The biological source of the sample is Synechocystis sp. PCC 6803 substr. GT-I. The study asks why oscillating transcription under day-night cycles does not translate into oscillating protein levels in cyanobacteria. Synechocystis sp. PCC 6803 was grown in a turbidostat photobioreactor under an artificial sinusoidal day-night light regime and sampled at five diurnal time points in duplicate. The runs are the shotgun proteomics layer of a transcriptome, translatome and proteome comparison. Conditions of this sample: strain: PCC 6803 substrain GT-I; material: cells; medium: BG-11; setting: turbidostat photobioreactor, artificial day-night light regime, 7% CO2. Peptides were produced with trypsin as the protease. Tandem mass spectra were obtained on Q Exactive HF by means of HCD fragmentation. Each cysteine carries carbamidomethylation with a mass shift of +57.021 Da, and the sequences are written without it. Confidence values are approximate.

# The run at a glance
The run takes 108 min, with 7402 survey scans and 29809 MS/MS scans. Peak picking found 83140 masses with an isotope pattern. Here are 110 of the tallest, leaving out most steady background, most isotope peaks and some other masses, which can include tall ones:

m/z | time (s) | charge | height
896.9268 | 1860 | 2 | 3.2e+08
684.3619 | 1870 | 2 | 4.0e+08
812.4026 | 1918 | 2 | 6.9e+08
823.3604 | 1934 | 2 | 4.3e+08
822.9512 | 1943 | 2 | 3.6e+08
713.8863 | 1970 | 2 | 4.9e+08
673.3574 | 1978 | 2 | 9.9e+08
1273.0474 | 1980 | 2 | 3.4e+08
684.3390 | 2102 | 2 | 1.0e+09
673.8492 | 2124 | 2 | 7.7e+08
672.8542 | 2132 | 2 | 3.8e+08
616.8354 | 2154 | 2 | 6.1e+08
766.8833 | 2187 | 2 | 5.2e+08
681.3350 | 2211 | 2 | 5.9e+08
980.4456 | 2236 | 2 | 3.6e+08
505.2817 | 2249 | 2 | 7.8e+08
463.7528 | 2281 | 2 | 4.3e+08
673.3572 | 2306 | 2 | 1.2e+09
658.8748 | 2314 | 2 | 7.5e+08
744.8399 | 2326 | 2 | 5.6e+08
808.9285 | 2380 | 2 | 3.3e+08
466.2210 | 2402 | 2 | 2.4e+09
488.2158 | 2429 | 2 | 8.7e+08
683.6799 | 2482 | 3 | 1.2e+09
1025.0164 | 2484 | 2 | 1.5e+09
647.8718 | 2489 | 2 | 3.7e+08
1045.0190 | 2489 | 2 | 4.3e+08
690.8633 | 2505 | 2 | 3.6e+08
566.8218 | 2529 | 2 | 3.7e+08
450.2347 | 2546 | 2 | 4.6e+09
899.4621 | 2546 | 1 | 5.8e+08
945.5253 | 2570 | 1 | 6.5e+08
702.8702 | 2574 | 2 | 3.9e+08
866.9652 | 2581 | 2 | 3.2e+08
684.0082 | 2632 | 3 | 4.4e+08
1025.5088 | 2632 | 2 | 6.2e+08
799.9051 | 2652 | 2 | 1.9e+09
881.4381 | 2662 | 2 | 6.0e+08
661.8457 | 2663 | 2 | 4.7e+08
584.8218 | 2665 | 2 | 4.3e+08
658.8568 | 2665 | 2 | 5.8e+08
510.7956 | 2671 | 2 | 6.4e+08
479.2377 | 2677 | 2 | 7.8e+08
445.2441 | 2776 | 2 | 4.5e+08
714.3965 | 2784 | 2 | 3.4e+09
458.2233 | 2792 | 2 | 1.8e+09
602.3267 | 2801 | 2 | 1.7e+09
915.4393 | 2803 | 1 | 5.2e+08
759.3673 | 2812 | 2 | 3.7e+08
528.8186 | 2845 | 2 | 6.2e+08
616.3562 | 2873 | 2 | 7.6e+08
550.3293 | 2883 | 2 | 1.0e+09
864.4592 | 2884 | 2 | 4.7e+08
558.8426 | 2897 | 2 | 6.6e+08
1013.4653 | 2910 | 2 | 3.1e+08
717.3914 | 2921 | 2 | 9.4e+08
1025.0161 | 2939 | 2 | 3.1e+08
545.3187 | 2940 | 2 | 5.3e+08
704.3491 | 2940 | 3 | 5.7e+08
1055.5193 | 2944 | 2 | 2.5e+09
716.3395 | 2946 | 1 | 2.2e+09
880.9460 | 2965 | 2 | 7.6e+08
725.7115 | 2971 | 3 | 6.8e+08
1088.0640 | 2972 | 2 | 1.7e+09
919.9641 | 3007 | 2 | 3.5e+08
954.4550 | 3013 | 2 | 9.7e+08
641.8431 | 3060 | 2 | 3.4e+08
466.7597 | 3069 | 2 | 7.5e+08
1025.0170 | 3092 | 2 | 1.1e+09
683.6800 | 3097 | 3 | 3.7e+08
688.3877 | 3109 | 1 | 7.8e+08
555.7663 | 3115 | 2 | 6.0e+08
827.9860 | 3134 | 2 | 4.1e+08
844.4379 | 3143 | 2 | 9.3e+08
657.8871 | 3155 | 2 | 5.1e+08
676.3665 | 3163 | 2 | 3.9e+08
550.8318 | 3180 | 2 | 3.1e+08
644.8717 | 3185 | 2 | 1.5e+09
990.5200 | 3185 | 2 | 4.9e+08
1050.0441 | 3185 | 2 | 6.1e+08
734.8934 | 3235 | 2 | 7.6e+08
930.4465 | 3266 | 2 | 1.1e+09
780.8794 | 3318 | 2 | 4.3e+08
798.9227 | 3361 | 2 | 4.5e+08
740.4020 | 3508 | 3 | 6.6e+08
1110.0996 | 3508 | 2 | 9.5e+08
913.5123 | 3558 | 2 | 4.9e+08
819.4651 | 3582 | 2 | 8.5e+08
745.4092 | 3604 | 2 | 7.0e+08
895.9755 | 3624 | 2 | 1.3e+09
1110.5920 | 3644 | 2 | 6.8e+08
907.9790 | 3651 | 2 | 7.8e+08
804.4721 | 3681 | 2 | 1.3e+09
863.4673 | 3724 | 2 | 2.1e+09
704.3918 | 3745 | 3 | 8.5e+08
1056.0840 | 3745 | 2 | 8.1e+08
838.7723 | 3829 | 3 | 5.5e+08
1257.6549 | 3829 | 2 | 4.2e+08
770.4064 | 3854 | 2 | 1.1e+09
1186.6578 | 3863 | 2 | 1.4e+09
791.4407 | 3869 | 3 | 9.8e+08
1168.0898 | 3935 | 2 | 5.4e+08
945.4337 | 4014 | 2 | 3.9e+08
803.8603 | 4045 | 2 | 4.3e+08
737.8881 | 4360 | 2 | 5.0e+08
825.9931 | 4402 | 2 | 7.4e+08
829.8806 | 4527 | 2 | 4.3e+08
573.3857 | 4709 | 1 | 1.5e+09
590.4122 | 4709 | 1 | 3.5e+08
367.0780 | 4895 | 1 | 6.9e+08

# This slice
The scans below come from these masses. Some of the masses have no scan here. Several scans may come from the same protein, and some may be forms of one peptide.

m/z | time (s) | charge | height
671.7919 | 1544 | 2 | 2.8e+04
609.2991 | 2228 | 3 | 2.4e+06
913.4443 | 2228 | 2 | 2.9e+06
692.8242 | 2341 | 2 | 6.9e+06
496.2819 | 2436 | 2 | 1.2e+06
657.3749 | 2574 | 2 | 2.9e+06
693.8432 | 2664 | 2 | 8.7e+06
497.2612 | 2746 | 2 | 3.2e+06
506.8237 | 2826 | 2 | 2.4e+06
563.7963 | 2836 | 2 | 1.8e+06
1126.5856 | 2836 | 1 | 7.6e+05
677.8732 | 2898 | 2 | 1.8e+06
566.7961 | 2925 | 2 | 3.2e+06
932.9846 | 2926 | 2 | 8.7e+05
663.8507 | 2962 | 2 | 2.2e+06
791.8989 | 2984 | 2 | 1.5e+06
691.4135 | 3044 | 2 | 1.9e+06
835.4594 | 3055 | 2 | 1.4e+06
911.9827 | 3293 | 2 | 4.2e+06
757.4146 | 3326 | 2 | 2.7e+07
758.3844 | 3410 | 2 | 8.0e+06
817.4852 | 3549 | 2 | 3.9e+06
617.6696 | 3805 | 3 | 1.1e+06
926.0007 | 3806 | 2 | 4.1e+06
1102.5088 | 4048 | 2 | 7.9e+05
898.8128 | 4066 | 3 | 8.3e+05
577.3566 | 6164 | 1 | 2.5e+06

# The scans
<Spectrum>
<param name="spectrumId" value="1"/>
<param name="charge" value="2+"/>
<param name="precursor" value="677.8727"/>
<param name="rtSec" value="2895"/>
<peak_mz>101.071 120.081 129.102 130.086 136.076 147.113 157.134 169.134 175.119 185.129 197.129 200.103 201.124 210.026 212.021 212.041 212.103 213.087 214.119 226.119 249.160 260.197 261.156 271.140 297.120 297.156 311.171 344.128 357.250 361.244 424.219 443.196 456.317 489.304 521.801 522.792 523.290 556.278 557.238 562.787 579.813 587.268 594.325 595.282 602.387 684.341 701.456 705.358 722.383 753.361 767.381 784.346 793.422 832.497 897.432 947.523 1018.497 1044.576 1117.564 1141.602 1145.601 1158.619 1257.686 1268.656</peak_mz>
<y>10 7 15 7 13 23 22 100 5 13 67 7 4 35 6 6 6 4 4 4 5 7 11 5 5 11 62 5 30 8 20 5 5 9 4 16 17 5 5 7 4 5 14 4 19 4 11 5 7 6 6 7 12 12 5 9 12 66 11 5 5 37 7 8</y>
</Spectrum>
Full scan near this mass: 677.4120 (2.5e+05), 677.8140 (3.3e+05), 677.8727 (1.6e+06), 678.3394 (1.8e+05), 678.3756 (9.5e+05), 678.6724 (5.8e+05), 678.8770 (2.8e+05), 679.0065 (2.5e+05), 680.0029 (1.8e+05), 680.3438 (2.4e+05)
Top candidate: PVNPDMVLQTIK
Conf.: near certain
Protein: PatA subfamily (sll0038, Q55448)
Fragment matches: 147.113 y1 | 260.197 y2 | 361.244 y3 | 489.304 y4 | 602.387 y5 | 701.456 y6 | 832.497 y7 | 947.523 y8 | 1044.576 y9 | 522.792 y9^2 | 1158.619 y10 | 579.813 y10^2 | 1257.686 y11 | 197.129 b2 | 311.171 b3 | 753.361 b7 | 129.102 y1-H2O | 130.086 y1-NH3 | 1141.602 y10-NH3 | 169.134 a2 | 212.103 int. NP | 213.087 int. PD | 214.119 int. VN | 344.128 int. PDM | 443.196 int. PDMV | 556.278 int. PDMVL | 684.341 int. PDMVLQ | 101.071 Q immonium | 523.290 y9^2 M+1

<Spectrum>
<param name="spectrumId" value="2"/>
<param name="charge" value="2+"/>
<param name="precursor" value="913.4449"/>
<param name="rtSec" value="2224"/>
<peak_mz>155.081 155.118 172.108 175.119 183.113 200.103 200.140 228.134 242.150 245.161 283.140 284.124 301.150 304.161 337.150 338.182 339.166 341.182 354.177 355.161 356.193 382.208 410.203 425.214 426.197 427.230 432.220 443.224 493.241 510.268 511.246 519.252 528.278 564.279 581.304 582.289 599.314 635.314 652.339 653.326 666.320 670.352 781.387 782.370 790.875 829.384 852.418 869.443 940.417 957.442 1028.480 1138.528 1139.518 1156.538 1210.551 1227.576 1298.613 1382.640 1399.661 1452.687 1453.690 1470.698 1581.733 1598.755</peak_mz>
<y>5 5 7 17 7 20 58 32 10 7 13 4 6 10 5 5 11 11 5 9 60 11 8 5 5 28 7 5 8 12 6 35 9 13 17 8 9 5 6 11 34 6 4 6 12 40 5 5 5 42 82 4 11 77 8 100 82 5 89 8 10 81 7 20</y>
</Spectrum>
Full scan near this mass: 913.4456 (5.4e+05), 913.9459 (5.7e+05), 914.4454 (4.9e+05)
Top candidate: NLQATAAQAQYFSQER
Conf.: near certain
Protein: Slr0250 protein (slr0250, P72709)
Fragment matches: 175.119 y1 | 304.161 y2 | 432.220 y3 | 519.252 y4 | 666.320 y5 | 829.384 y6 | 957.442 y7 | 1028.480 y8 | 1156.538 y9 | 1227.576 y10 | 1298.613 y11 | 1399.661 y12 | 1470.698 y13 | 1598.755 y14 | 228.134 b2 | 356.193 b3 | 427.230 b4 | 528.278 b5 | 599.314 b6 | 670.352 b7 | 869.443 b9 | 940.417 y7-NH3 | 1138.528 y9-H2O | 1139.518 y9-NH3 | 1210.551 y10-NH3 | 1382.640 y12-NH3 | 1452.687 y13-H2O | 1581.733 y14-NH3 | 790.875 y14-H2O^2 | 338.182 b3-H2O | 339.166 b3-NH3 | 410.203 b4-NH3 | 510.268 b5-H2O | 511.246 b5-NH3 | 581.304 b6-H2O | 582.289 b6-NH3 | 652.339 b7-H2O | 653.326 b7-NH3 | 781.387 b8-NH3 | 852.418 b9-NH3 | 200.140 a2 | 172.108 int. QA-CO | 200.103 int. QA | 242.150 int. LQ | 283.140 int. QAT-H2O | 301.150 int. QAT | 1453.690 y13-H2O M+1

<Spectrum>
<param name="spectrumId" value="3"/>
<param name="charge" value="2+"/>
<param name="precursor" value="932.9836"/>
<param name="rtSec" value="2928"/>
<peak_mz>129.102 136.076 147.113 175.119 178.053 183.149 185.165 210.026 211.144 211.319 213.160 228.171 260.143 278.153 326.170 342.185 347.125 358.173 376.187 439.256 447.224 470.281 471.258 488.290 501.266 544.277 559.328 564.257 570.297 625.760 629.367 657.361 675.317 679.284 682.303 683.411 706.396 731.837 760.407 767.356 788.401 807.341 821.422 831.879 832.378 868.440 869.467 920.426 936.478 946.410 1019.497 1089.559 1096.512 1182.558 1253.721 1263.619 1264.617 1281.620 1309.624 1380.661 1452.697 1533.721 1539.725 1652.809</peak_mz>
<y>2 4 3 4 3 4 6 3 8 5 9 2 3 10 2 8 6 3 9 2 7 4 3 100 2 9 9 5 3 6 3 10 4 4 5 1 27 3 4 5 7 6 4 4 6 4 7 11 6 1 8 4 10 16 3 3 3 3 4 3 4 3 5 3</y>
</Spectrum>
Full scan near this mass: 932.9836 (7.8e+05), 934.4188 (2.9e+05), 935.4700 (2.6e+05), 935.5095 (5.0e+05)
Top candidate: LVLSGNVYVLQDGNSMR
Conf.: near certain
Protein: Slr0250 protein (slr0250, P72709)
Fragment matches: 175.119 y1 | 564.257 y5 | 679.284 y6 | 807.341 y7 | 920.426 y8 | 1019.497 y9 | 1182.558 y10 | 1281.620 y11 | 1452.697 y13 | 1539.725 y14 | 1652.809 y15 | 213.160 b2 | 683.411 b7 | 1263.619 y11-H2O | 185.165 a2 | 358.173 int. SGNV | 136.076 Y immonium | 1264.617 y11-H2O M+1

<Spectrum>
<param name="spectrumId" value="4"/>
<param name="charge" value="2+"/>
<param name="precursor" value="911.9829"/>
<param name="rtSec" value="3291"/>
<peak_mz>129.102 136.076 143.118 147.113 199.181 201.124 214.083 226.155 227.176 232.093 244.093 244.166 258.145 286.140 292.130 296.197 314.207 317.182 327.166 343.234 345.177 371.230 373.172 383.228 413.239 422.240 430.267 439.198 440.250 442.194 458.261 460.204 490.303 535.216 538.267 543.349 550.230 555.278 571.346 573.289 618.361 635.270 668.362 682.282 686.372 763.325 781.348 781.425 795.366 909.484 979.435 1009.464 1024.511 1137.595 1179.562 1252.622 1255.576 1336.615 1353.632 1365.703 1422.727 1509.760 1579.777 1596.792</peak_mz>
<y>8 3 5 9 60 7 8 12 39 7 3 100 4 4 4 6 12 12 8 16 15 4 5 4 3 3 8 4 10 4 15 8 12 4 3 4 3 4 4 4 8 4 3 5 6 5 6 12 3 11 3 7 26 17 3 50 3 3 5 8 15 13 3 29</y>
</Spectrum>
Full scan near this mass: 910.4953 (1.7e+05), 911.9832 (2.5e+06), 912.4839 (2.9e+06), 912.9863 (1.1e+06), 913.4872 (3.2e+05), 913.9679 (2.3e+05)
Top candidate: ILSSGIDLDQYQFVPK
Conf.: near certain
Protein: Slr1166 protein (slr1166, P74242)
Fragment matches: 147.113 y1 | 244.166 y2 | 343.234 y3 | 490.303 y4 | 618.361 y5 | 781.425 y6 | 909.484 y7 | 1024.511 y8 | 1137.595 y9 | 1252.622 y10 | 1365.703 y11 | 1422.727 y12 | 1509.760 y13 | 1596.792 y14 | 227.176 b2 | 314.207 b3 | 458.261 b5 | 571.346 b6 | 686.372 b7 | 129.102 y1-H2O | 226.155 y2-H2O | 296.197 b3-H2O | 383.228 b4-H2O | 440.250 b5-H2O | 668.362 b7-H2O | 199.181 a2 | 430.267 a5 | 543.349 a6 | 201.124 int. LS | 214.083 int. SSG-H2O | 232.093 int. SSG | 244.093 int. DQ | 258.145 int. SGI | 286.140 int. GID | 292.130 int. QY | 345.177 int. LSSG | 373.172 int. SGID | 439.198 int. YQF | 535.216 int. DQYQ | 538.267 int. YQFV | 136.076 Y immonium

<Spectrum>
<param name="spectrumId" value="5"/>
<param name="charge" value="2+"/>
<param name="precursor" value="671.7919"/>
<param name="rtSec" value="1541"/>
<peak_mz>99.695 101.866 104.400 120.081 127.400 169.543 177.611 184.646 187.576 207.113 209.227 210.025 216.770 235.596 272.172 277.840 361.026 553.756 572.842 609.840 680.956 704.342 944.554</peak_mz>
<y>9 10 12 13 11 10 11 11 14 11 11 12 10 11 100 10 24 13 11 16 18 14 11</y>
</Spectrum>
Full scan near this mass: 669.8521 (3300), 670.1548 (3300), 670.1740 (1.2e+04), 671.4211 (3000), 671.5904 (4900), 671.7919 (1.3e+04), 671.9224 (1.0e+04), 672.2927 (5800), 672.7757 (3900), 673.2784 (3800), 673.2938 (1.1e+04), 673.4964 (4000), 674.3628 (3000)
Top candidate: FSEGAM(+15.99)VAM(+15.99)DPR
Conf.: toss-up
Protein: Penicillin-binding protein 1A (ponA, Q55683), if the peptide is right
Fragment matches: 272.172 y2 | 704.342 y6 | 207.113 a2 | 120.081 F immonium

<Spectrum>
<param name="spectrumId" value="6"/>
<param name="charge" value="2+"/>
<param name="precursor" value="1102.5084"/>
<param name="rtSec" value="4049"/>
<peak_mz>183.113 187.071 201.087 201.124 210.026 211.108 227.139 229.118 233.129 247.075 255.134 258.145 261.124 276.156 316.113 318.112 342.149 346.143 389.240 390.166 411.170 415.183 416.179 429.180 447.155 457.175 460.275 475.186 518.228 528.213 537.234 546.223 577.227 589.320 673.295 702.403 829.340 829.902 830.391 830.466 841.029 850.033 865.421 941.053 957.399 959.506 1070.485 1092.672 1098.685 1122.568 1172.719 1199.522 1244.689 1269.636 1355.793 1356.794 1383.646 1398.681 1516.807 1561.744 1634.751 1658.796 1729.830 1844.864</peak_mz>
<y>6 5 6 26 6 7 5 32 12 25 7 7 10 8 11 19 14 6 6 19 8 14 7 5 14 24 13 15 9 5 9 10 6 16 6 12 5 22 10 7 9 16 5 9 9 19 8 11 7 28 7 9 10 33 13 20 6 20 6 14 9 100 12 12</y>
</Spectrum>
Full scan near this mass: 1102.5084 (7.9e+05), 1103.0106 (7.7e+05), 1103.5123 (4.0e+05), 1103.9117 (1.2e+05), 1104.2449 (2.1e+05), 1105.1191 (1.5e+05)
Top candidate: EVMDAPYEFYEQIEALEK
Conf.: near certain
Protein: Putative arsenical pump-driving ATPase (sll0086, Q55794)
Fragment matches: 276.156 y2 | 389.240 y3 | 460.275 y4 | 589.320 y5 | 702.403 y6 | 830.466 y7 | 959.506 y8 | 1122.568 y9 | 1269.636 y10 | 1398.681 y11 | 1561.744 y12 | 1658.796 y13 | 829.902 y13^2 | 1729.830 y14 | 865.421 y14^2 | 1844.864 y15 | 229.118 b2 | 475.186 b4 | 546.223 b5 | 258.145 y2-H2O | 211.108 b2-H2O | 342.149 b3-H2O | 457.175 b4-H2O | 528.213 b5-H2O | 201.124 a2 | 518.228 a5 | 187.071 int. DA | 201.087 int. EA | 233.129 int. PY-CO | 247.075 int. MD | 261.124 int. PY | 318.112 int. MDA | 346.143 int. VMD | 390.166 int. PYE | 537.234 int. PYEF | 829.340 int. PYEFYE

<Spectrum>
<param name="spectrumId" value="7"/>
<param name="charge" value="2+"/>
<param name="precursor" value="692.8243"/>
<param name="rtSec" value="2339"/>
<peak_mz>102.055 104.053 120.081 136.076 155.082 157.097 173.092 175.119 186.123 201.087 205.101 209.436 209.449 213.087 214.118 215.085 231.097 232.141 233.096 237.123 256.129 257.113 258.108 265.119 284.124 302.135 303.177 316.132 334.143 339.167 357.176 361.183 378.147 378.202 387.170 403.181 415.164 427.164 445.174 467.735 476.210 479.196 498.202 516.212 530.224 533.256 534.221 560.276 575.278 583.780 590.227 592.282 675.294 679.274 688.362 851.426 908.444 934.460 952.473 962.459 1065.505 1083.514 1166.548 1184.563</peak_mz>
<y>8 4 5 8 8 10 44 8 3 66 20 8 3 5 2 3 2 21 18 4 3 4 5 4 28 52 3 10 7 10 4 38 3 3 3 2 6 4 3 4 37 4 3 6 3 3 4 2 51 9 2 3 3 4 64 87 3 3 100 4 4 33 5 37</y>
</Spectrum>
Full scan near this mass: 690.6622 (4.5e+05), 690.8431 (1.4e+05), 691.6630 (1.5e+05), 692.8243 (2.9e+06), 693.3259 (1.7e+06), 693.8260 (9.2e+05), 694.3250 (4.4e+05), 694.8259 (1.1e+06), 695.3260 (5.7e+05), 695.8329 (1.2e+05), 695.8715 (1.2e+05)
Top candidate: AETMTYLVDEGR
Conf.: near certain
Protein: Slr0250 protein (slr0250, P72709)
Fragment matches: 175.119 y1 | 232.141 y2 | 361.183 y3 | 476.210 y4 | 575.278 y5 | 688.362 y6 | 851.426 y7 | 952.473 y8 | 1083.514 y9 | 1184.563 y10 | 201.087 b2 | 302.135 b3 | 534.221 b5 | 934.460 y8-H2O | 467.735 y8-H2O^2 | 1065.505 y9-H2O | 533.256 y9-H2O^2 | 1166.548 y10-H2O | 583.780 y10-H2O^2 | 284.124 b3-H2O | 415.164 b4-H2O | 516.212 b5-H2O | 679.274 b6-H2O | 173.092 a2 | 205.101 int. TM-CO | 213.087 int. ET-H2O | 215.085 int. TM-H2O | 231.097 int. ET | 233.096 int. TM | 237.123 int. TY-CO | 265.119 int. TY | 316.132 int. TMT-H2O | 334.143 int. TMT | 378.202 int. TYL | 102.055 E immonium | 104.053 M immonium | 136.076 Y immonium

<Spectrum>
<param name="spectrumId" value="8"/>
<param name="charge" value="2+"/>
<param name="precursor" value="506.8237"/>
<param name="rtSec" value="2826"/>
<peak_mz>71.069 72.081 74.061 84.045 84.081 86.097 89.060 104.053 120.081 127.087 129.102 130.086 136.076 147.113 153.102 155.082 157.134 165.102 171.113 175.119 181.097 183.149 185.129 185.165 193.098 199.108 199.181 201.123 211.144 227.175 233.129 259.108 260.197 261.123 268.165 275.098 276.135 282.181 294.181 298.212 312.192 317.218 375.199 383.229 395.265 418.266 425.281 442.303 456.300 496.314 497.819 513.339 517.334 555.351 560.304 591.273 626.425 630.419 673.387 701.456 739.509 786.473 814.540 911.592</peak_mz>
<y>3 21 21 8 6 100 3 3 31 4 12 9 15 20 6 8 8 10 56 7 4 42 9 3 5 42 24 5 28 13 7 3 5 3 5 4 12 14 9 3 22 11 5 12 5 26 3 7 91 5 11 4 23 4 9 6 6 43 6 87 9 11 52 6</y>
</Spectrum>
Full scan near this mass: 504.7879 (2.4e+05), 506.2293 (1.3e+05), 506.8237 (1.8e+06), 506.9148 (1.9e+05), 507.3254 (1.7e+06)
Top candidate: TPLALVTGLK
Conf.: near certain
Protein: Penicillin-binding protein 1A (ponA, Q55683)
Fragment matches: 147.113 y1 | 260.197 y2 | 317.218 y3 | 418.266 y4 | 517.334 y5 | 630.419 y6 | 701.456 y7 | 814.540 y8 | 911.592 y9 | 456.300 y9^2 | 199.108 b2 | 312.192 b3 | 383.229 b4 | 496.314 b5 | 129.102 y1-H2O | 130.086 y1-NH3 | 181.097 b2-H2O | 294.181 b3-H2O | 74.061 a1 | 171.113 a2 | 497.819 precursor-H2O^2 | 157.134 int. LA-CO | 183.149 int. PL-CO | 185.129 int. LA | 201.123 int. VT | 211.144 int. PL | 282.181 int. PLA | 298.212 int. LAL | 395.265 int. PLAL | 72.081 V immonium | 84.081 K-NH3 immonium | 86.097 L/I immonium
Likely co-fragmented peptide: FQILAPVVK, charge 2, m/z 507.82; its peaks: 276.135 b2 | 442.303 y4 | 513.339 y5 | 626.425 y6 | 739.509 y7

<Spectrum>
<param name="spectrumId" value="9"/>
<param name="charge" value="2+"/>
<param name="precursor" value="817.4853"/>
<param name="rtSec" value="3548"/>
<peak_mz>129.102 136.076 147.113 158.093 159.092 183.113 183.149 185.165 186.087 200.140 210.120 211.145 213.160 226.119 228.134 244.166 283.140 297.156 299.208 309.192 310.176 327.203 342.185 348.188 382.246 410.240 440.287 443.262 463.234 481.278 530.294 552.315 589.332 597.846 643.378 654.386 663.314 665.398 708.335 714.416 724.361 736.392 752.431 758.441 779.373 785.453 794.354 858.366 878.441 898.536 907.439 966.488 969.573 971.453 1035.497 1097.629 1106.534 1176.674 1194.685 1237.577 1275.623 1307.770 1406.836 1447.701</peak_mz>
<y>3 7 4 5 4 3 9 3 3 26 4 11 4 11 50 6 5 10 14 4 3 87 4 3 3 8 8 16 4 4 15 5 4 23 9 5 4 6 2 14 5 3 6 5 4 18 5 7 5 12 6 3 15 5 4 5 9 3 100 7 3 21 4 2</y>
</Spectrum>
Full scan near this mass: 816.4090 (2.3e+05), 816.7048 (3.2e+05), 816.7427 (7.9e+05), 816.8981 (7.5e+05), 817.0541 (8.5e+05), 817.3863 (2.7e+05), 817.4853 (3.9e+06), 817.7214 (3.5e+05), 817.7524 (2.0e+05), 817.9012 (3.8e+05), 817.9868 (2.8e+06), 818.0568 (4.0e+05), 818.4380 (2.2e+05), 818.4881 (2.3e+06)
Top candidate: NLVLPQALAALSPAGAK
Conf.: near certain
Protein: Putative arsenical pump-driving ATPase (sll0086, Q55794)
Fragment matches: 147.113 y1 | 443.262 y5 | 530.294 y6 | 643.378 y7 | 714.416 y8 | 785.453 y9 | 898.536 y10 | 969.573 y11 | 1097.629 y12 | 1194.685 y13 | 597.846 y13^2 | 1307.770 y14 | 654.386 y14^2 | 1406.836 y15 | 228.134 b2 | 327.203 b3 | 440.287 b4 | 665.398 b6 | 129.102 y1-H2O | 1176.674 y13-H2O | 589.332 y13-NH3^2 | 309.192 b3-H2O | 310.176 b3-NH3 | 200.140 a2 | 299.208 a3 | 183.149 int. LP-CO | 185.165 int. LV-CO | 211.145 int. LP | 213.160 int. LV | 226.119 int. PQ | 297.156 int. PQA | 410.240 int. LPQA | 481.278 int. PQALA | 552.315 int. PQALAA

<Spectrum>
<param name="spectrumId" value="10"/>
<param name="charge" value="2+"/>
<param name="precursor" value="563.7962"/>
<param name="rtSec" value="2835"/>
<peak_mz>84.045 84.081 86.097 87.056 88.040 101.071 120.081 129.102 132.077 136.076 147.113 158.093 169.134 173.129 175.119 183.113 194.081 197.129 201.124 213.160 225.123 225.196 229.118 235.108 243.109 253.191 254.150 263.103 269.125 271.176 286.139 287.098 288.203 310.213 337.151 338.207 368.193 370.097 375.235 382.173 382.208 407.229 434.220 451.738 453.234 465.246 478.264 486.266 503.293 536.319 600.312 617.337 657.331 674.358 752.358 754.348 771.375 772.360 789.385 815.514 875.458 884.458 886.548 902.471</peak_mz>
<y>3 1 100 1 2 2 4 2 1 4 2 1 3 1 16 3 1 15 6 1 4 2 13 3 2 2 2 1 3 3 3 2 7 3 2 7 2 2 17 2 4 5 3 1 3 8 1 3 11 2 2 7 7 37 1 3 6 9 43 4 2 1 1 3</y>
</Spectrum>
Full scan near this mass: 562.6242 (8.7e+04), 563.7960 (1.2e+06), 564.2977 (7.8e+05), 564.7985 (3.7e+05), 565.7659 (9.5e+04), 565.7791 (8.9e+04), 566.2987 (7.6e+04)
Top candidate: (-17.03)-QLLDGNQSLR
Conf.: near certain
Protein: PatA subfamily (sll0038, Q55448)
Fragment matches: 175.119 y1 | 288.203 y2 | 375.235 y3 | 503.293 y4 | 617.337 y5 | 674.358 y6 | 789.385 y7 | 902.471 y8 | 451.738 y8^2 | 225.123 b2 | 338.207 b3 | 453.234 b4 | 752.358 b7 | 158.093 y1-NH3 | 271.176 y2-NH3 | 486.266 y4-NH3 | 600.312 y5-NH3 | 657.331 y6-NH3 | 771.375 y7-H2O | 772.360 y7-NH3 | 884.458 y8-H2O | 84.045 a1 | 197.129 a2 | 310.213 a3 | 173.129 int. SL-CO | 183.113 int. SL-H2O | 201.124 int. SL | 229.118 int. LD | 243.109 int. NQ | 286.139 int. LDG | 287.098 int. DGN | 86.097 L/I immonium | 87.056 N immonium | 88.040 D immonium | 101.071 Q immonium

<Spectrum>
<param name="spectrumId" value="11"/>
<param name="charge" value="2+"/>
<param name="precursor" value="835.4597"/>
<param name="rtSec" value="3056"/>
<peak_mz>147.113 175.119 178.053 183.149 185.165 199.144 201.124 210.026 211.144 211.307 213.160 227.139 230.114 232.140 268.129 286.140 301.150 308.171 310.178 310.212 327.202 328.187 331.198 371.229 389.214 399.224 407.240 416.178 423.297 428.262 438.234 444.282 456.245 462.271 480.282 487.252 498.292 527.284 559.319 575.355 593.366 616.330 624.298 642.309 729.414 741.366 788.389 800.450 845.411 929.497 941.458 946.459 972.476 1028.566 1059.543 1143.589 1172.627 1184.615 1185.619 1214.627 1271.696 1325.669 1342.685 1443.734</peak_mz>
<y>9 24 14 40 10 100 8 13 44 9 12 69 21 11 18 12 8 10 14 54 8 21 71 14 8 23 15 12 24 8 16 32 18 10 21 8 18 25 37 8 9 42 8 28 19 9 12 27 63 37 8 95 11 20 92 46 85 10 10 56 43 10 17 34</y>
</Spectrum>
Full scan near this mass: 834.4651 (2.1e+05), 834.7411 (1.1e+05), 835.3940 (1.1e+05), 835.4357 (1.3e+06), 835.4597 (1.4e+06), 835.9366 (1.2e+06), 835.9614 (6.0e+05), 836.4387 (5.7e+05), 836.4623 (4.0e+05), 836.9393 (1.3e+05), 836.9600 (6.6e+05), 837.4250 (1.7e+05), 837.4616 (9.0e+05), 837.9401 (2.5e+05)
Top candidate: STPIVILTGNDGIVDR
Conf.: near certain
Protein: PatA subfamily (sll0038, Q55448)
Fragment matches: 175.119 y1 | 389.214 y3 | 559.319 y5 | 788.389 y7 | 845.411 y8 | 946.459 y9 | 1059.543 y10 | 1172.627 y11 | 1271.696 y12 | 286.140 b3 | 399.224 b4 | 498.292 b5 | 268.129 b3-H2O | 480.282 b5-H2O | 593.366 b6-H2O | 371.229 a4 | 310.212 int. PIV | 328.187 int. IVD | 423.297 int. PIVI

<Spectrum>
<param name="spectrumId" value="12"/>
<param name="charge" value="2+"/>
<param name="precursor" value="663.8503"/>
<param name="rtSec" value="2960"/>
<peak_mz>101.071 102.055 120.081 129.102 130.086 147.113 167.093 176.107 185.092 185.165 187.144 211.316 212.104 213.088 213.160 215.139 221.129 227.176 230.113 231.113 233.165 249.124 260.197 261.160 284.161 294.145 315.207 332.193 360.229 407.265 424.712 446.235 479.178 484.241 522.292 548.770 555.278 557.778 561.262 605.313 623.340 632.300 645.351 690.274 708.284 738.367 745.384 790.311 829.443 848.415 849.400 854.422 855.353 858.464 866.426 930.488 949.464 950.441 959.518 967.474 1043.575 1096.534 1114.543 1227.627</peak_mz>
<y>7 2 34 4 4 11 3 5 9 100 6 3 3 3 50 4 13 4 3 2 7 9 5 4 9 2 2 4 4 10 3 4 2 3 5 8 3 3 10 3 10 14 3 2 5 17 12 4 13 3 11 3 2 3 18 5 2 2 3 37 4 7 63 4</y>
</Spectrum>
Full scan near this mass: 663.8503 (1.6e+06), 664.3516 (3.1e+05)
Top candidate: VIFTQDTDFLK
Conf.: near certain
Protein: Slr0771 protein (slr0771, Q55606)
Fragment matches: 147.113 y1 | 260.197 y2 | 407.265 y3 | 522.292 y4 | 623.340 y5 | 738.367 y6 | 866.426 y7 | 967.474 y8 | 484.241 y8^2 | 1114.543 y9 | 557.778 y9^2 | 1227.627 y10 | 213.160 b2 | 360.229 b3 | 129.102 y1-H2O | 130.086 y1-NH3 | 848.415 y7-H2O | 849.400 y7-NH3 | 424.712 y7-H2O^2 | 949.464 y8-H2O | 950.441 y8-NH3 | 1096.534 y9-H2O | 548.770 y9-H2O^2 | 605.313 y10-H2O^2 | 185.165 a2 | 212.104 int. TQ-H2O | 221.129 int. FT-CO | 230.113 int. TQ | 231.113 int. FT-H2O | 233.165 int. IF-CO | 249.124 int. FT | 261.160 int. IF | 479.178 int. DTDF | 101.071 Q immonium | 120.081 F immonium

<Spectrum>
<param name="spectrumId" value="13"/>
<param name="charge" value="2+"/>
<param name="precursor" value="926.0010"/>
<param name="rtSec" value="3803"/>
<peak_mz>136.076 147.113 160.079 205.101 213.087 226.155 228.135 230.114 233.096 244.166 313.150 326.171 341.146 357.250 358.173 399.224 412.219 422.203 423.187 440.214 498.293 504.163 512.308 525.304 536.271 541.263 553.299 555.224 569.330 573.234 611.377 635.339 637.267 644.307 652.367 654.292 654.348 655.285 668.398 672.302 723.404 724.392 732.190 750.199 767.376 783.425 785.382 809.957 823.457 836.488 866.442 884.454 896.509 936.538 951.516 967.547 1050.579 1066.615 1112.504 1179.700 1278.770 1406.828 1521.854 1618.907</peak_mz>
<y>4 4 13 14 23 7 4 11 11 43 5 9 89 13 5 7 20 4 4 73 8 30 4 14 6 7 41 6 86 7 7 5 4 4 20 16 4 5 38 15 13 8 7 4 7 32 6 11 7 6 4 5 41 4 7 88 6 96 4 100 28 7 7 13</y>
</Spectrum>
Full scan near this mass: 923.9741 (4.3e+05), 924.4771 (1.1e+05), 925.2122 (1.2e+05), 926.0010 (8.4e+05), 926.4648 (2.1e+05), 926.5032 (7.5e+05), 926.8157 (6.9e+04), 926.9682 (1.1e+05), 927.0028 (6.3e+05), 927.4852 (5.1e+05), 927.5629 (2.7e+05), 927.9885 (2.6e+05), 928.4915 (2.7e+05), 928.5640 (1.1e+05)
Top candidate: MTPDQVIVALDVPDLPK
Conf.: near certain
Protein: Orotidine 5'-phosphate decarboxylase (pyrF, P73761)
Fragment matches: 147.113 y1 | 244.166 y2 | 357.250 y3 | 569.330 y5 | 668.398 y6 | 783.425 y7 | 896.509 y8 | 967.547 y9 | 1066.615 y10 | 1179.700 y11 | 1278.770 y12 | 1406.828 y13 | 1521.854 y14 | 1618.907 y15 | 809.957 y15^2 | 233.096 b2 | 573.234 b5 | 672.302 b6 | 785.382 b7 | 884.454 b8 | 226.155 y2-H2O | 555.224 b5-H2O | 654.292 b6-H2O | 767.376 b7-H2O | 866.442 b8-H2O | 205.101 a2 | 644.307 a6 | 213.087 int. PD | 228.135 int. QV | 326.171 int. PDL | 341.146 int. PDQ | 399.224 int. VALD | 440.214 int. PDQV | 553.299 int. PDQVI | 652.367 int. PDQVIV

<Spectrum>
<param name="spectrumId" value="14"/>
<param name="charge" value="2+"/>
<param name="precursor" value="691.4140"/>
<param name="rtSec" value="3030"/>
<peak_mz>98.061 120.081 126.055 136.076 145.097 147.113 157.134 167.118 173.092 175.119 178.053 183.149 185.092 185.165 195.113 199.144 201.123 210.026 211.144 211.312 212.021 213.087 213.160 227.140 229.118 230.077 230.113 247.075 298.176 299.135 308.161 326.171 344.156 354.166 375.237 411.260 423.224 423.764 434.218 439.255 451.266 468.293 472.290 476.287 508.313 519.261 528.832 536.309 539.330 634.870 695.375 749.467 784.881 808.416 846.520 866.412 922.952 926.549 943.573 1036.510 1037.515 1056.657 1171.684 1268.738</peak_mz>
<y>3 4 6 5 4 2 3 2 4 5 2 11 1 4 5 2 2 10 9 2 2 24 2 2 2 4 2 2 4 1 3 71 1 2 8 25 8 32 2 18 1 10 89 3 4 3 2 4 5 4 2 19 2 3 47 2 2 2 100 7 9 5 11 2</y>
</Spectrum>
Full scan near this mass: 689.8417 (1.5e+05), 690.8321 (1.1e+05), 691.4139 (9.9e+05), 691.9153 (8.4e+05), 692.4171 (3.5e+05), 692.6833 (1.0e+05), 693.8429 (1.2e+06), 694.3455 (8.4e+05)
Top candidate: IPDLPPPIAPPVR
Conf.: near certain
Protein: PatA subfamily (sll0038, Q55448)
Fragment matches: 175.119 y1 | 468.293 y4 | 539.330 y5 | 749.467 y7 | 375.237 y7^2 | 846.520 y8 | 423.764 y8^2 | 943.573 y9 | 472.290 y9^2 | 1056.657 y10 | 528.832 y10^2 | 1171.684 y11 | 1268.738 y12 | 634.870 y12^2 | 211.144 b2 | 326.171 b3 | 439.255 b4 | 536.309 b5 | 451.266 y4-NH3 | 926.549 y9-NH3 | 308.161 b3-H2O | 183.149 a2 | 298.176 a3 | 411.260 a4 | 508.313 a5 | 167.118 int. PP-CO | 185.092 int. PD-CO | 195.113 int. PP | 201.123 int. DL-CO | 213.087 int. PD | 229.118 int. DL | 423.224 int. PDLP | 476.287 int. PPPIA

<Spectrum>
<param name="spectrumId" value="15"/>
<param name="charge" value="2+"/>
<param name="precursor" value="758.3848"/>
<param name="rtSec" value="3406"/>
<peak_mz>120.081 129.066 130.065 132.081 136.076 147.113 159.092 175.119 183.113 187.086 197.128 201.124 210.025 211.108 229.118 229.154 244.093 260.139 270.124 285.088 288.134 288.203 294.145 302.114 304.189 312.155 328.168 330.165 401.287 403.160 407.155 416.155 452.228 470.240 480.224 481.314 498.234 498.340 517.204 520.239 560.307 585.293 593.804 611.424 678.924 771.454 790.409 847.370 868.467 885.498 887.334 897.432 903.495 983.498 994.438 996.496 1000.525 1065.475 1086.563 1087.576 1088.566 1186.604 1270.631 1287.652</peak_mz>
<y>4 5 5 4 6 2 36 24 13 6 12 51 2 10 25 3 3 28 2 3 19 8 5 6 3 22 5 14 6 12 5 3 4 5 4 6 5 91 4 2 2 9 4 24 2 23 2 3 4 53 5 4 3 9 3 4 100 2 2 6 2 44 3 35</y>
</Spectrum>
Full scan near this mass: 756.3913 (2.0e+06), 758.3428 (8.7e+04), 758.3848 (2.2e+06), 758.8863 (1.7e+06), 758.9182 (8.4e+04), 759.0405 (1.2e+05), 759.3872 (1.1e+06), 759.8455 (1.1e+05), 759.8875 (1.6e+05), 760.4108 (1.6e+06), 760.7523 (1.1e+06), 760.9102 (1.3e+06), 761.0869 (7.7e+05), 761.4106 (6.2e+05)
Top candidate: EVTWDNCLPLLR
Conf.: near certain
Protein: Slr1505 protein (slr1505, P73943)
Fragment matches: 175.119 y1 | 288.203 y2 | 401.287 y3 | 498.340 y4 | 611.424 y5 | 771.454 y6 | 885.498 y7 | 1000.525 y8 | 1186.604 y9 | 593.804 y9^2 | 1287.652 y10 | 229.118 b2 | 330.165 b3 | 481.314 y4-NH3 | 868.467 y7-NH3 | 983.498 y8-NH3 | 585.293 y9-NH3^2 | 1270.631 y10-NH3 | 211.108 b2-H2O | 312.155 b3-H2O | 498.234 b4-H2O | 887.334 b7-H2O | 201.124 a2 | 260.139 int. TW-CO | 270.124 int. TW-H2O | 288.134 int. TW | 302.114 int. WD | 403.160 int. TWD | 416.155 int. WDN | 517.204 int. TWDN | 159.092 W immonium

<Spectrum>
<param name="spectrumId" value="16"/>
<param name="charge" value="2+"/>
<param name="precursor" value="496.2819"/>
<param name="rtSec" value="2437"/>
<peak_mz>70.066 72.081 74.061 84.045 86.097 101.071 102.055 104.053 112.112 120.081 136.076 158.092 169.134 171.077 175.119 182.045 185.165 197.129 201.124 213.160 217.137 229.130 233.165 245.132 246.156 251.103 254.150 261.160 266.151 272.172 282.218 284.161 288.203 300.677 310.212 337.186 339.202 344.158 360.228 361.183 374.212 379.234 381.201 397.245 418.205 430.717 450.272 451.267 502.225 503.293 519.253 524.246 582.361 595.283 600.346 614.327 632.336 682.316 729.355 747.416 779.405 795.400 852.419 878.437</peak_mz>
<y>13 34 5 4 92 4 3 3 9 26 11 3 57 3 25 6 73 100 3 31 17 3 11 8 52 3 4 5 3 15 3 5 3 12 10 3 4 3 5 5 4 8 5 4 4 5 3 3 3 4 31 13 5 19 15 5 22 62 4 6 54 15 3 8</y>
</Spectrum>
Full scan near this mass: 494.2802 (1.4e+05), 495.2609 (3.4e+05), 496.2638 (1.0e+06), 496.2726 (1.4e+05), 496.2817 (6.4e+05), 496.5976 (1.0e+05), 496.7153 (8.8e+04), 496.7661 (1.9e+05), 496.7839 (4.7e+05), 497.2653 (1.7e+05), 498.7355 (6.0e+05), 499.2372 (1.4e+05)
Top candidate: LVFLTQDR
Conf.: near certain
Protein: Penicillin-binding protein 1A (ponA, Q55683)
Fragment matches: 175.119 y1 | 418.205 y3 | 519.253 y4 | 632.336 y5 | 779.405 y6 | 213.160 b2 | 360.228 b3 | 158.092 y1-NH3 | 502.225 y4-NH3 | 614.327 y5-H2O | 381.201 y6-H2O^2 | 185.165 a2 | 233.165 int. FL-CO | 261.160 int. FL | 72.081 V immonium | 74.061 T immonium | 84.045 Q-NH3 immonium | 86.097 L/I immonium | 101.071 Q immonium | 120.081 F immonium

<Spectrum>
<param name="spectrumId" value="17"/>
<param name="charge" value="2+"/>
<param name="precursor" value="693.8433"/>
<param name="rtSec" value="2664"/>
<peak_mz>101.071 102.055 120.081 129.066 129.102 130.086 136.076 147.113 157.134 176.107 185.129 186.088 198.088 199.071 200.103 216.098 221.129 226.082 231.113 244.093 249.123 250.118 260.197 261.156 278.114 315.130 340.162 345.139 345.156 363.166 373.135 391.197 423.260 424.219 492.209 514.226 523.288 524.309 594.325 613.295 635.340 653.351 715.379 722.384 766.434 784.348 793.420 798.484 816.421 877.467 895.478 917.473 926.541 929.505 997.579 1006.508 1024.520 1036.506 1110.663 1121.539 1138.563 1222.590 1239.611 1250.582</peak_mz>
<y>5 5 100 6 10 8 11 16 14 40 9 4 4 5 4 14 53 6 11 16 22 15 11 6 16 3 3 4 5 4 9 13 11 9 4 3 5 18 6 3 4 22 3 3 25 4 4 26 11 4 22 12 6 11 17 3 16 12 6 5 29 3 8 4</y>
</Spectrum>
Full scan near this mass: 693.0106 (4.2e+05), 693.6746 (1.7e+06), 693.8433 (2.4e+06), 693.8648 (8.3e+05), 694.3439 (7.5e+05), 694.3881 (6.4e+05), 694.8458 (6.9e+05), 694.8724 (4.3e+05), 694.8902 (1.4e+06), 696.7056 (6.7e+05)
Top candidate: FTNEEIETYLK
Conf.: near certain
Protein: Uncharacterized protein sll1178 (sll1178, P74178)
Fragment matches: 147.113 y1 | 260.197 y2 | 423.260 y3 | 524.309 y4 | 653.351 y5 | 766.434 y6 | 895.478 y7 | 1024.520 y8 | 1138.563 y9 | 1239.611 y10 | 249.123 b2 | 363.166 b3 | 492.209 b4 | 129.102 y1-H2O | 130.086 y1-NH3 | 635.340 y5-H2O | 877.467 y7-H2O | 1006.508 y8-H2O | 1121.539 y9-NH3 | 1222.590 y10-NH3 | 231.113 b2-H2O | 345.156 b3-H2O | 221.129 a2 | 198.088 int. TN-H2O | 216.098 int. TN | 226.082 int. NE-H2O | 244.093 int. NE | 345.139 int. TNE | 373.135 int. NEE | 102.055 E immonium | 120.081 F immonium | 136.076 Y immonium
Likely co-fragmented peptide: NYIAQPVLNLSR, charge 2, m/z 694.39; its peaks: 278.114 b2 | 391.197 b3 | 798.484 y7 | 926.541 y8 | 997.579 y9 | 1110.663 y10

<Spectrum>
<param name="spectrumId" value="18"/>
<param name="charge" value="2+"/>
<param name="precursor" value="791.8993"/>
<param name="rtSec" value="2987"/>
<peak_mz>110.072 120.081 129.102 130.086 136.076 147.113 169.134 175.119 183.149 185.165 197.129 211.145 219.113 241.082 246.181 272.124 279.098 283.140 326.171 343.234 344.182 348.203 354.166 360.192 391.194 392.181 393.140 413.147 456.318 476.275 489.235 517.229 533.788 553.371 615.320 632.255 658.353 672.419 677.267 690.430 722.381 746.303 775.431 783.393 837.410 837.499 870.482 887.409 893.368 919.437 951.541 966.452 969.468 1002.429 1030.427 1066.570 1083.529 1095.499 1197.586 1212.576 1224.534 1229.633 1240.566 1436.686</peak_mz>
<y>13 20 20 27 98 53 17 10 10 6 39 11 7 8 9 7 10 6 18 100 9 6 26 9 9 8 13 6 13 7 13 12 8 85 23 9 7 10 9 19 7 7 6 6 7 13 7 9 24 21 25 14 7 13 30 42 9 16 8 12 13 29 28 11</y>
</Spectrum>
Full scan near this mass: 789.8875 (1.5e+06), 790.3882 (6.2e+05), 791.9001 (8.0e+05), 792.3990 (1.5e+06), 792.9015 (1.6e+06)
Top candidate: (-17.03)-QEIYDNFHPLPVK
Conf.: near certain
Protein: Putative arsenical pump-driving ATPase (sll0086, Q55794)
Fragment matches: 147.113 y1 | 246.181 y2 | 343.234 y3 | 456.318 y4 | 553.371 y5 | 690.430 y6 | 837.499 y7 | 951.541 y8 | 476.275 y8^2 | 1066.570 y9 | 533.788 y9^2 | 1229.633 y10 | 615.320 y10^2 | 241.082 b2 | 354.166 b3 | 517.229 b4 | 632.255 b5 | 746.303 b6 | 893.368 b7 | 1030.427 b8 | 1240.566 b10 | 1436.686 b12 | 129.102 y1-H2O | 130.086 y1-NH3 | 326.171 a3 | 489.235 a4 | 1002.429 a8 | 1212.576 a10 | 783.393 precursor-NH3^2 | 169.134 int. PV-CO | 183.149 int. PL-CO | 197.129 int. PV | 211.145 int. PL | 279.098 int. YD | 348.203 int. HPL | 392.181 int. IYD | 393.140 int. YDN | 110.072 H immonium | 120.081 F immonium | 136.076 Y immonium

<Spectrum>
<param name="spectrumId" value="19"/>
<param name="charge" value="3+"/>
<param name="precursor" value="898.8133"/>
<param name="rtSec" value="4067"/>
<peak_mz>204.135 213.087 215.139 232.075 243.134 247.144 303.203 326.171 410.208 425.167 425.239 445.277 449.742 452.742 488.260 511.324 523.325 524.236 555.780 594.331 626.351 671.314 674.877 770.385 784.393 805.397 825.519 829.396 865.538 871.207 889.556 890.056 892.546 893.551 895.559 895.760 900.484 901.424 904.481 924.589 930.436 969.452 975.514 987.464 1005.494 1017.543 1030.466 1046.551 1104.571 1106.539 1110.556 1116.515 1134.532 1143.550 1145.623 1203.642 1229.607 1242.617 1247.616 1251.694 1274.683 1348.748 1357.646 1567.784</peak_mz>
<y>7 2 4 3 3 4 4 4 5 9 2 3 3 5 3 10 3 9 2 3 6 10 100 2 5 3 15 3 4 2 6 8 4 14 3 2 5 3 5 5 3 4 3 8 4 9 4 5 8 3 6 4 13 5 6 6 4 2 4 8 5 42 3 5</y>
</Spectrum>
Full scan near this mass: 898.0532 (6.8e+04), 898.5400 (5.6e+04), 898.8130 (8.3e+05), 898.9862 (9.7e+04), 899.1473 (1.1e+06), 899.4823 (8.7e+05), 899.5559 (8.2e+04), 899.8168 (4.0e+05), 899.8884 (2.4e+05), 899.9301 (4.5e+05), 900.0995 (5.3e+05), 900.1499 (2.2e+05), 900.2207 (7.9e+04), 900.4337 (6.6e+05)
Top candidate: EIVETEQTGFLVPPDDVPALVAAVGK
Conf.: near certain
Protein: Slr1166 protein (slr1166, P74242)
Fragment matches: 204.135 y2 | 303.203 y3 | 445.277 y5 | 825.519 y9 | 924.589 y10 | 1251.694 y13 | 626.351 y13^2 | 1348.748 y14 | 674.877 y14^2 | 243.134 b2 | 829.396 b7 | 930.436 b8 | 987.464 b9 | 1134.532 b10 | 1247.616 b11 | 1274.683 y25-NH3^2 | 969.452 b9-H2O | 1116.515 b10-H2O | 1229.607 b11-H2O | 215.139 a2 | 1106.539 a10 | 213.087 int. PD | 425.167 int. PPDD | 523.325 int. PALVAA | 524.236 int. PPDDV

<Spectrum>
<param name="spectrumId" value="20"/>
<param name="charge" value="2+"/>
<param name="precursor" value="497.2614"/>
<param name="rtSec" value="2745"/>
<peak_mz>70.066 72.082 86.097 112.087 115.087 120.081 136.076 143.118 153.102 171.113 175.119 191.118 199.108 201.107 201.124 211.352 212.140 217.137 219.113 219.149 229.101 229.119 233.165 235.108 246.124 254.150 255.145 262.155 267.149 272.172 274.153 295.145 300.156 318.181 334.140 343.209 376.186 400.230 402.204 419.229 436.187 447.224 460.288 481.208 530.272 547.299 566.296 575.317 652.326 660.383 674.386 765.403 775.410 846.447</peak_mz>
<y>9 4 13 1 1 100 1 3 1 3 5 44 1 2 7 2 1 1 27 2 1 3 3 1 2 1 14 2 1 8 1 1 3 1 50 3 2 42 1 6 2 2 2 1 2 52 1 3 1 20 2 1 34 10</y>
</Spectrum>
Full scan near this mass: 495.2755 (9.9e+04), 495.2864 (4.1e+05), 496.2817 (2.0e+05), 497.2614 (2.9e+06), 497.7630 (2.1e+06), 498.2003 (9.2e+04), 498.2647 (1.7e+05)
Top candidate: FADLFGAPR
Conf.: near certain
Protein: Uncharacterized protein sll1178 (sll1178, P74178)
Fragment matches: 175.119 y1 | 272.172 y2 | 343.209 y3 | 400.230 y4 | 547.299 y5 | 274.153 y5^2 | 660.383 y6 | 775.410 y7 | 846.447 y8 | 219.113 b2 | 334.140 b3 | 447.224 b4 | 255.145 y2-NH3 | 530.272 y5-NH3 | 191.118 a2 | 419.229 a4 | 201.124 int. DL-CO | 229.119 int. DL | 300.156 int. ADL | 318.181 int. LFG | 376.186 int. DLF | 70.066 P immonium | 86.097 L/I immonium | 112.087 R-NH3 immonium | 120.081 F immonium

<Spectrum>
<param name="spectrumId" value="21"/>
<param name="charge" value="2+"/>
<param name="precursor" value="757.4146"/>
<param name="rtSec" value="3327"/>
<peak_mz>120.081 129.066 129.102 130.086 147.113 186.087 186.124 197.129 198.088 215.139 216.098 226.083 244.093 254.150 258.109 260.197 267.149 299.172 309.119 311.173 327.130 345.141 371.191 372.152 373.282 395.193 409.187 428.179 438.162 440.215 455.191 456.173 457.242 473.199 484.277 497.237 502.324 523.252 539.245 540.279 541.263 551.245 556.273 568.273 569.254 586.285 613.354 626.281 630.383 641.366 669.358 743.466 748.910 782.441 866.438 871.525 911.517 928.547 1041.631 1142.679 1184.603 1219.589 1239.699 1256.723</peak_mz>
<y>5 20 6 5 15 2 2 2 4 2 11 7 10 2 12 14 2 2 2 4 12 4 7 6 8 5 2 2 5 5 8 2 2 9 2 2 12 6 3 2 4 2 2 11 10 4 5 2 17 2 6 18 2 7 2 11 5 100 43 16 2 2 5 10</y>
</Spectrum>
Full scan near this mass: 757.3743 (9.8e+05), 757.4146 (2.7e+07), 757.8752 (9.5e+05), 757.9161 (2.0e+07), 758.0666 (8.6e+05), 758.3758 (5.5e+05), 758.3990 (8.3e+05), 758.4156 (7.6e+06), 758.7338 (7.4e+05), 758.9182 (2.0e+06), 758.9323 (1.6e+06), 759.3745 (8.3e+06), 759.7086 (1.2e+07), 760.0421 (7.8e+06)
Top candidate: GAENTLGQIQELLK
Conf.: near certain
Protein: Slr1505 protein (slr1505, P73943)
Fragment matches: 147.113 y1 | 260.197 y2 | 373.282 y3 | 502.324 y4 | 630.383 y5 | 743.466 y6 | 871.525 y7 | 928.547 y8 | 1041.631 y9 | 1142.679 y10 | 1256.723 y11 | 129.066 b2 | 258.109 b3 | 372.152 b4 | 473.199 b5 | 586.285 b6 | 129.102 y1-H2O | 130.086 y1-NH3 | 613.354 y5-NH3 | 911.517 y8-NH3 | 1239.699 y11-NH3 | 455.191 b5-H2O | 456.173 b5-NH3 | 568.273 b6-H2O | 569.254 b6-NH3 | 626.281 b7-NH3 | 866.438 b9-H2O | 186.087 int. GQ | 197.129 int. TL-H2O | 198.088 int. NT-H2O | 215.139 int. TL | 216.098 int. NT | 226.083 int. EN-H2O | 244.093 int. EN | 299.172 int. LGQ | 327.130 int. ENT-H2O | 345.141 int. ENT | 371.191 int. IQE | 484.277 int. IQEL

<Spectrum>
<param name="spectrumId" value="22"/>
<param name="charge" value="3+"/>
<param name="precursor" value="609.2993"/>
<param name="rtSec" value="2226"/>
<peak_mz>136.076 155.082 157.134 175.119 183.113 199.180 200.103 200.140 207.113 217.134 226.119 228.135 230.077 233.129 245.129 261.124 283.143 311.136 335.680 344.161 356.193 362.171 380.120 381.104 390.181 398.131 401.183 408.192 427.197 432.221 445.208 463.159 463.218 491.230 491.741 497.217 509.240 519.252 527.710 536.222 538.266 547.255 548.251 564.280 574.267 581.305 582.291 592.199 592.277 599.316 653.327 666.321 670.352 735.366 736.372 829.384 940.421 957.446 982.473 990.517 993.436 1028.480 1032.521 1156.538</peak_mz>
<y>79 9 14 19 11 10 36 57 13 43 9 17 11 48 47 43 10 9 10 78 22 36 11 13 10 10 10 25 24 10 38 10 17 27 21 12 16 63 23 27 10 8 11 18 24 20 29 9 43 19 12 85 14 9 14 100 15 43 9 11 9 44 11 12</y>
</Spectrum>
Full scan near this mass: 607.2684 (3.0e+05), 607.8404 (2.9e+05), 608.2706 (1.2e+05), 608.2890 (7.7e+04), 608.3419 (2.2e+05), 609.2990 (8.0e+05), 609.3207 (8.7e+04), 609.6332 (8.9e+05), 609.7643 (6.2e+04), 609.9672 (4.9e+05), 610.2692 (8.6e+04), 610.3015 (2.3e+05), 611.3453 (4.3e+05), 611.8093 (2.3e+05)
The same neutral mass as scan 2, in a different charge state and at about the same time. The peaks in common include scan 2's y1, y3, y4, y5, y6, y7, y8 and y9.
Top candidate: NLQATAAQAQYFSQER
Conf.: near certain
Protein: Slr0250 protein (slr0250, P72709)
Fragment matches: 175.119 y1 | 432.221 y3 | 519.252 y4 | 666.321 y5 | 829.384 y6 | 957.446 y7 | 1028.480 y8 | 1156.538 y9 | 228.135 b2 | 356.193 b3 | 599.316 b6 | 670.352 b7 | 940.421 y7-NH3 | 581.305 b6-H2O | 582.291 b6-NH3 | 653.327 b7-NH3 | 200.140 a2 | 200.103 int. QA | 136.076 Y immonium

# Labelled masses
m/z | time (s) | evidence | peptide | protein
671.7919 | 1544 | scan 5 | FSEGAM(+15.99)VAM(+15.99)DPR (uncertain) | ponA, if the peptide is right
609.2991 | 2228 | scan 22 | NLQATAAQAQYFSQER | Slr0250 protein (P72709)
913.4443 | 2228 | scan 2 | NLQATAAQAQYFSQER | Slr0250 protein (P72709)
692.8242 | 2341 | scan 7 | AETMTYLVDEGR | Slr0250 protein (P72709)
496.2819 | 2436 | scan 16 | LVFLTQDR | ponA
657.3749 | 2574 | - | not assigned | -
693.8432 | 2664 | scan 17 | FTNEEIETYLK | sll1178
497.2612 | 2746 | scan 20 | FADLFGAPR | sll1178
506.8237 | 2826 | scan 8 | TPLALVTGLK | ponA
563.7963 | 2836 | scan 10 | (-17.03)-QLLDGNQSLR | PatA subfamily (Q55448)
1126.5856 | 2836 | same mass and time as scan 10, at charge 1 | (-17.03)-QLLDGNQSLR | PatA subfamily (Q55448)
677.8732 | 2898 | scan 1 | PVNPDMVLQTIK | PatA subfamily (Q55448)
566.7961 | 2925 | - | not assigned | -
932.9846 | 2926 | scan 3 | LVLSGNVYVLQDGNSMR | Slr0250 protein (P72709)
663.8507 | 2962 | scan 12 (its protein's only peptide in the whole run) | VIFTQDTDFLK | Slr0771 protein (Q55606) (rests on one peptide)
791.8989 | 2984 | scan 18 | (-17.03)-QEIYDNFHPLPVK | sll0086
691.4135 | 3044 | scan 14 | IPDLPPPIAPPVR | PatA subfamily (Q55448)
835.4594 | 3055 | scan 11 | STPIVILTGNDGIVDR | PatA subfamily (Q55448)
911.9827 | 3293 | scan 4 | ILSSGIDLDQYQFVPK | Slr1166 protein (P74242)
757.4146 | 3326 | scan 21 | GAENTLGQIQELLK | Slr1505 protein (P73943)
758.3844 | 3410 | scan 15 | EVTWDNCLPLLR | Slr1505 protein (P73943)
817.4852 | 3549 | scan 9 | NLVLPQALAALSPAGAK | sll0086
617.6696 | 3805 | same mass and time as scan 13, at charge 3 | MTPDQVIVALDVPDLPK | pyrF
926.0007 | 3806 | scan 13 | MTPDQVIVALDVPDLPK | pyrF
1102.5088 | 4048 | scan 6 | EVMDAPYEFYEQIEALEK | sll0086
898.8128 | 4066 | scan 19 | EIVETEQTGFLVPPDDVPALVAAVGK | Slr1166 protein (P74242)
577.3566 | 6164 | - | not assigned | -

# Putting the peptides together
- Scans 1, 10, 11 and 14: 4 peptides of PatA subfamily (sll0038, Q55448). These scans cover residues 212-221, 252-264, 349-364 and 379-390 of its 402 residues.
- Scans 2, 3, 7 and 22: 3 peptides of Slr0250 protein (slr0250, P72709). These scans cover residues 86-101 and 103-131 of its 178 residues.
- Scans 4 and 19: 2 peptides of Slr1166 protein (slr1166, P74242). These scans cover residues 166-181 and 291-316 of its 354 residues.
- Scans 6, 9 and 18: 3 peptides of Putative arsenical pump-driving ATPase (sll0086, Q55794). These scans cover residues 186-203, 271-283 and 364-380 of its 396 residues.
- Scans 8 and 16: 2 peptides of Penicillin-binding protein 1A (ponA, Q55683). These scans cover residues 161-170 and 309-316 of its 885 residues. Scan 5 may belong here too.
- Scans 15 and 21: 2 peptides of Slr1505 protein (slr1505, P73943). These scans cover residues 115-128 and 139-150 of its 198 residues.
- Scans 17 and 20: 2 peptides of Uncharacterized protein sll1178 (sll1178, P74178). These scans cover residues 256-264 and 376-386 of its 615 residues.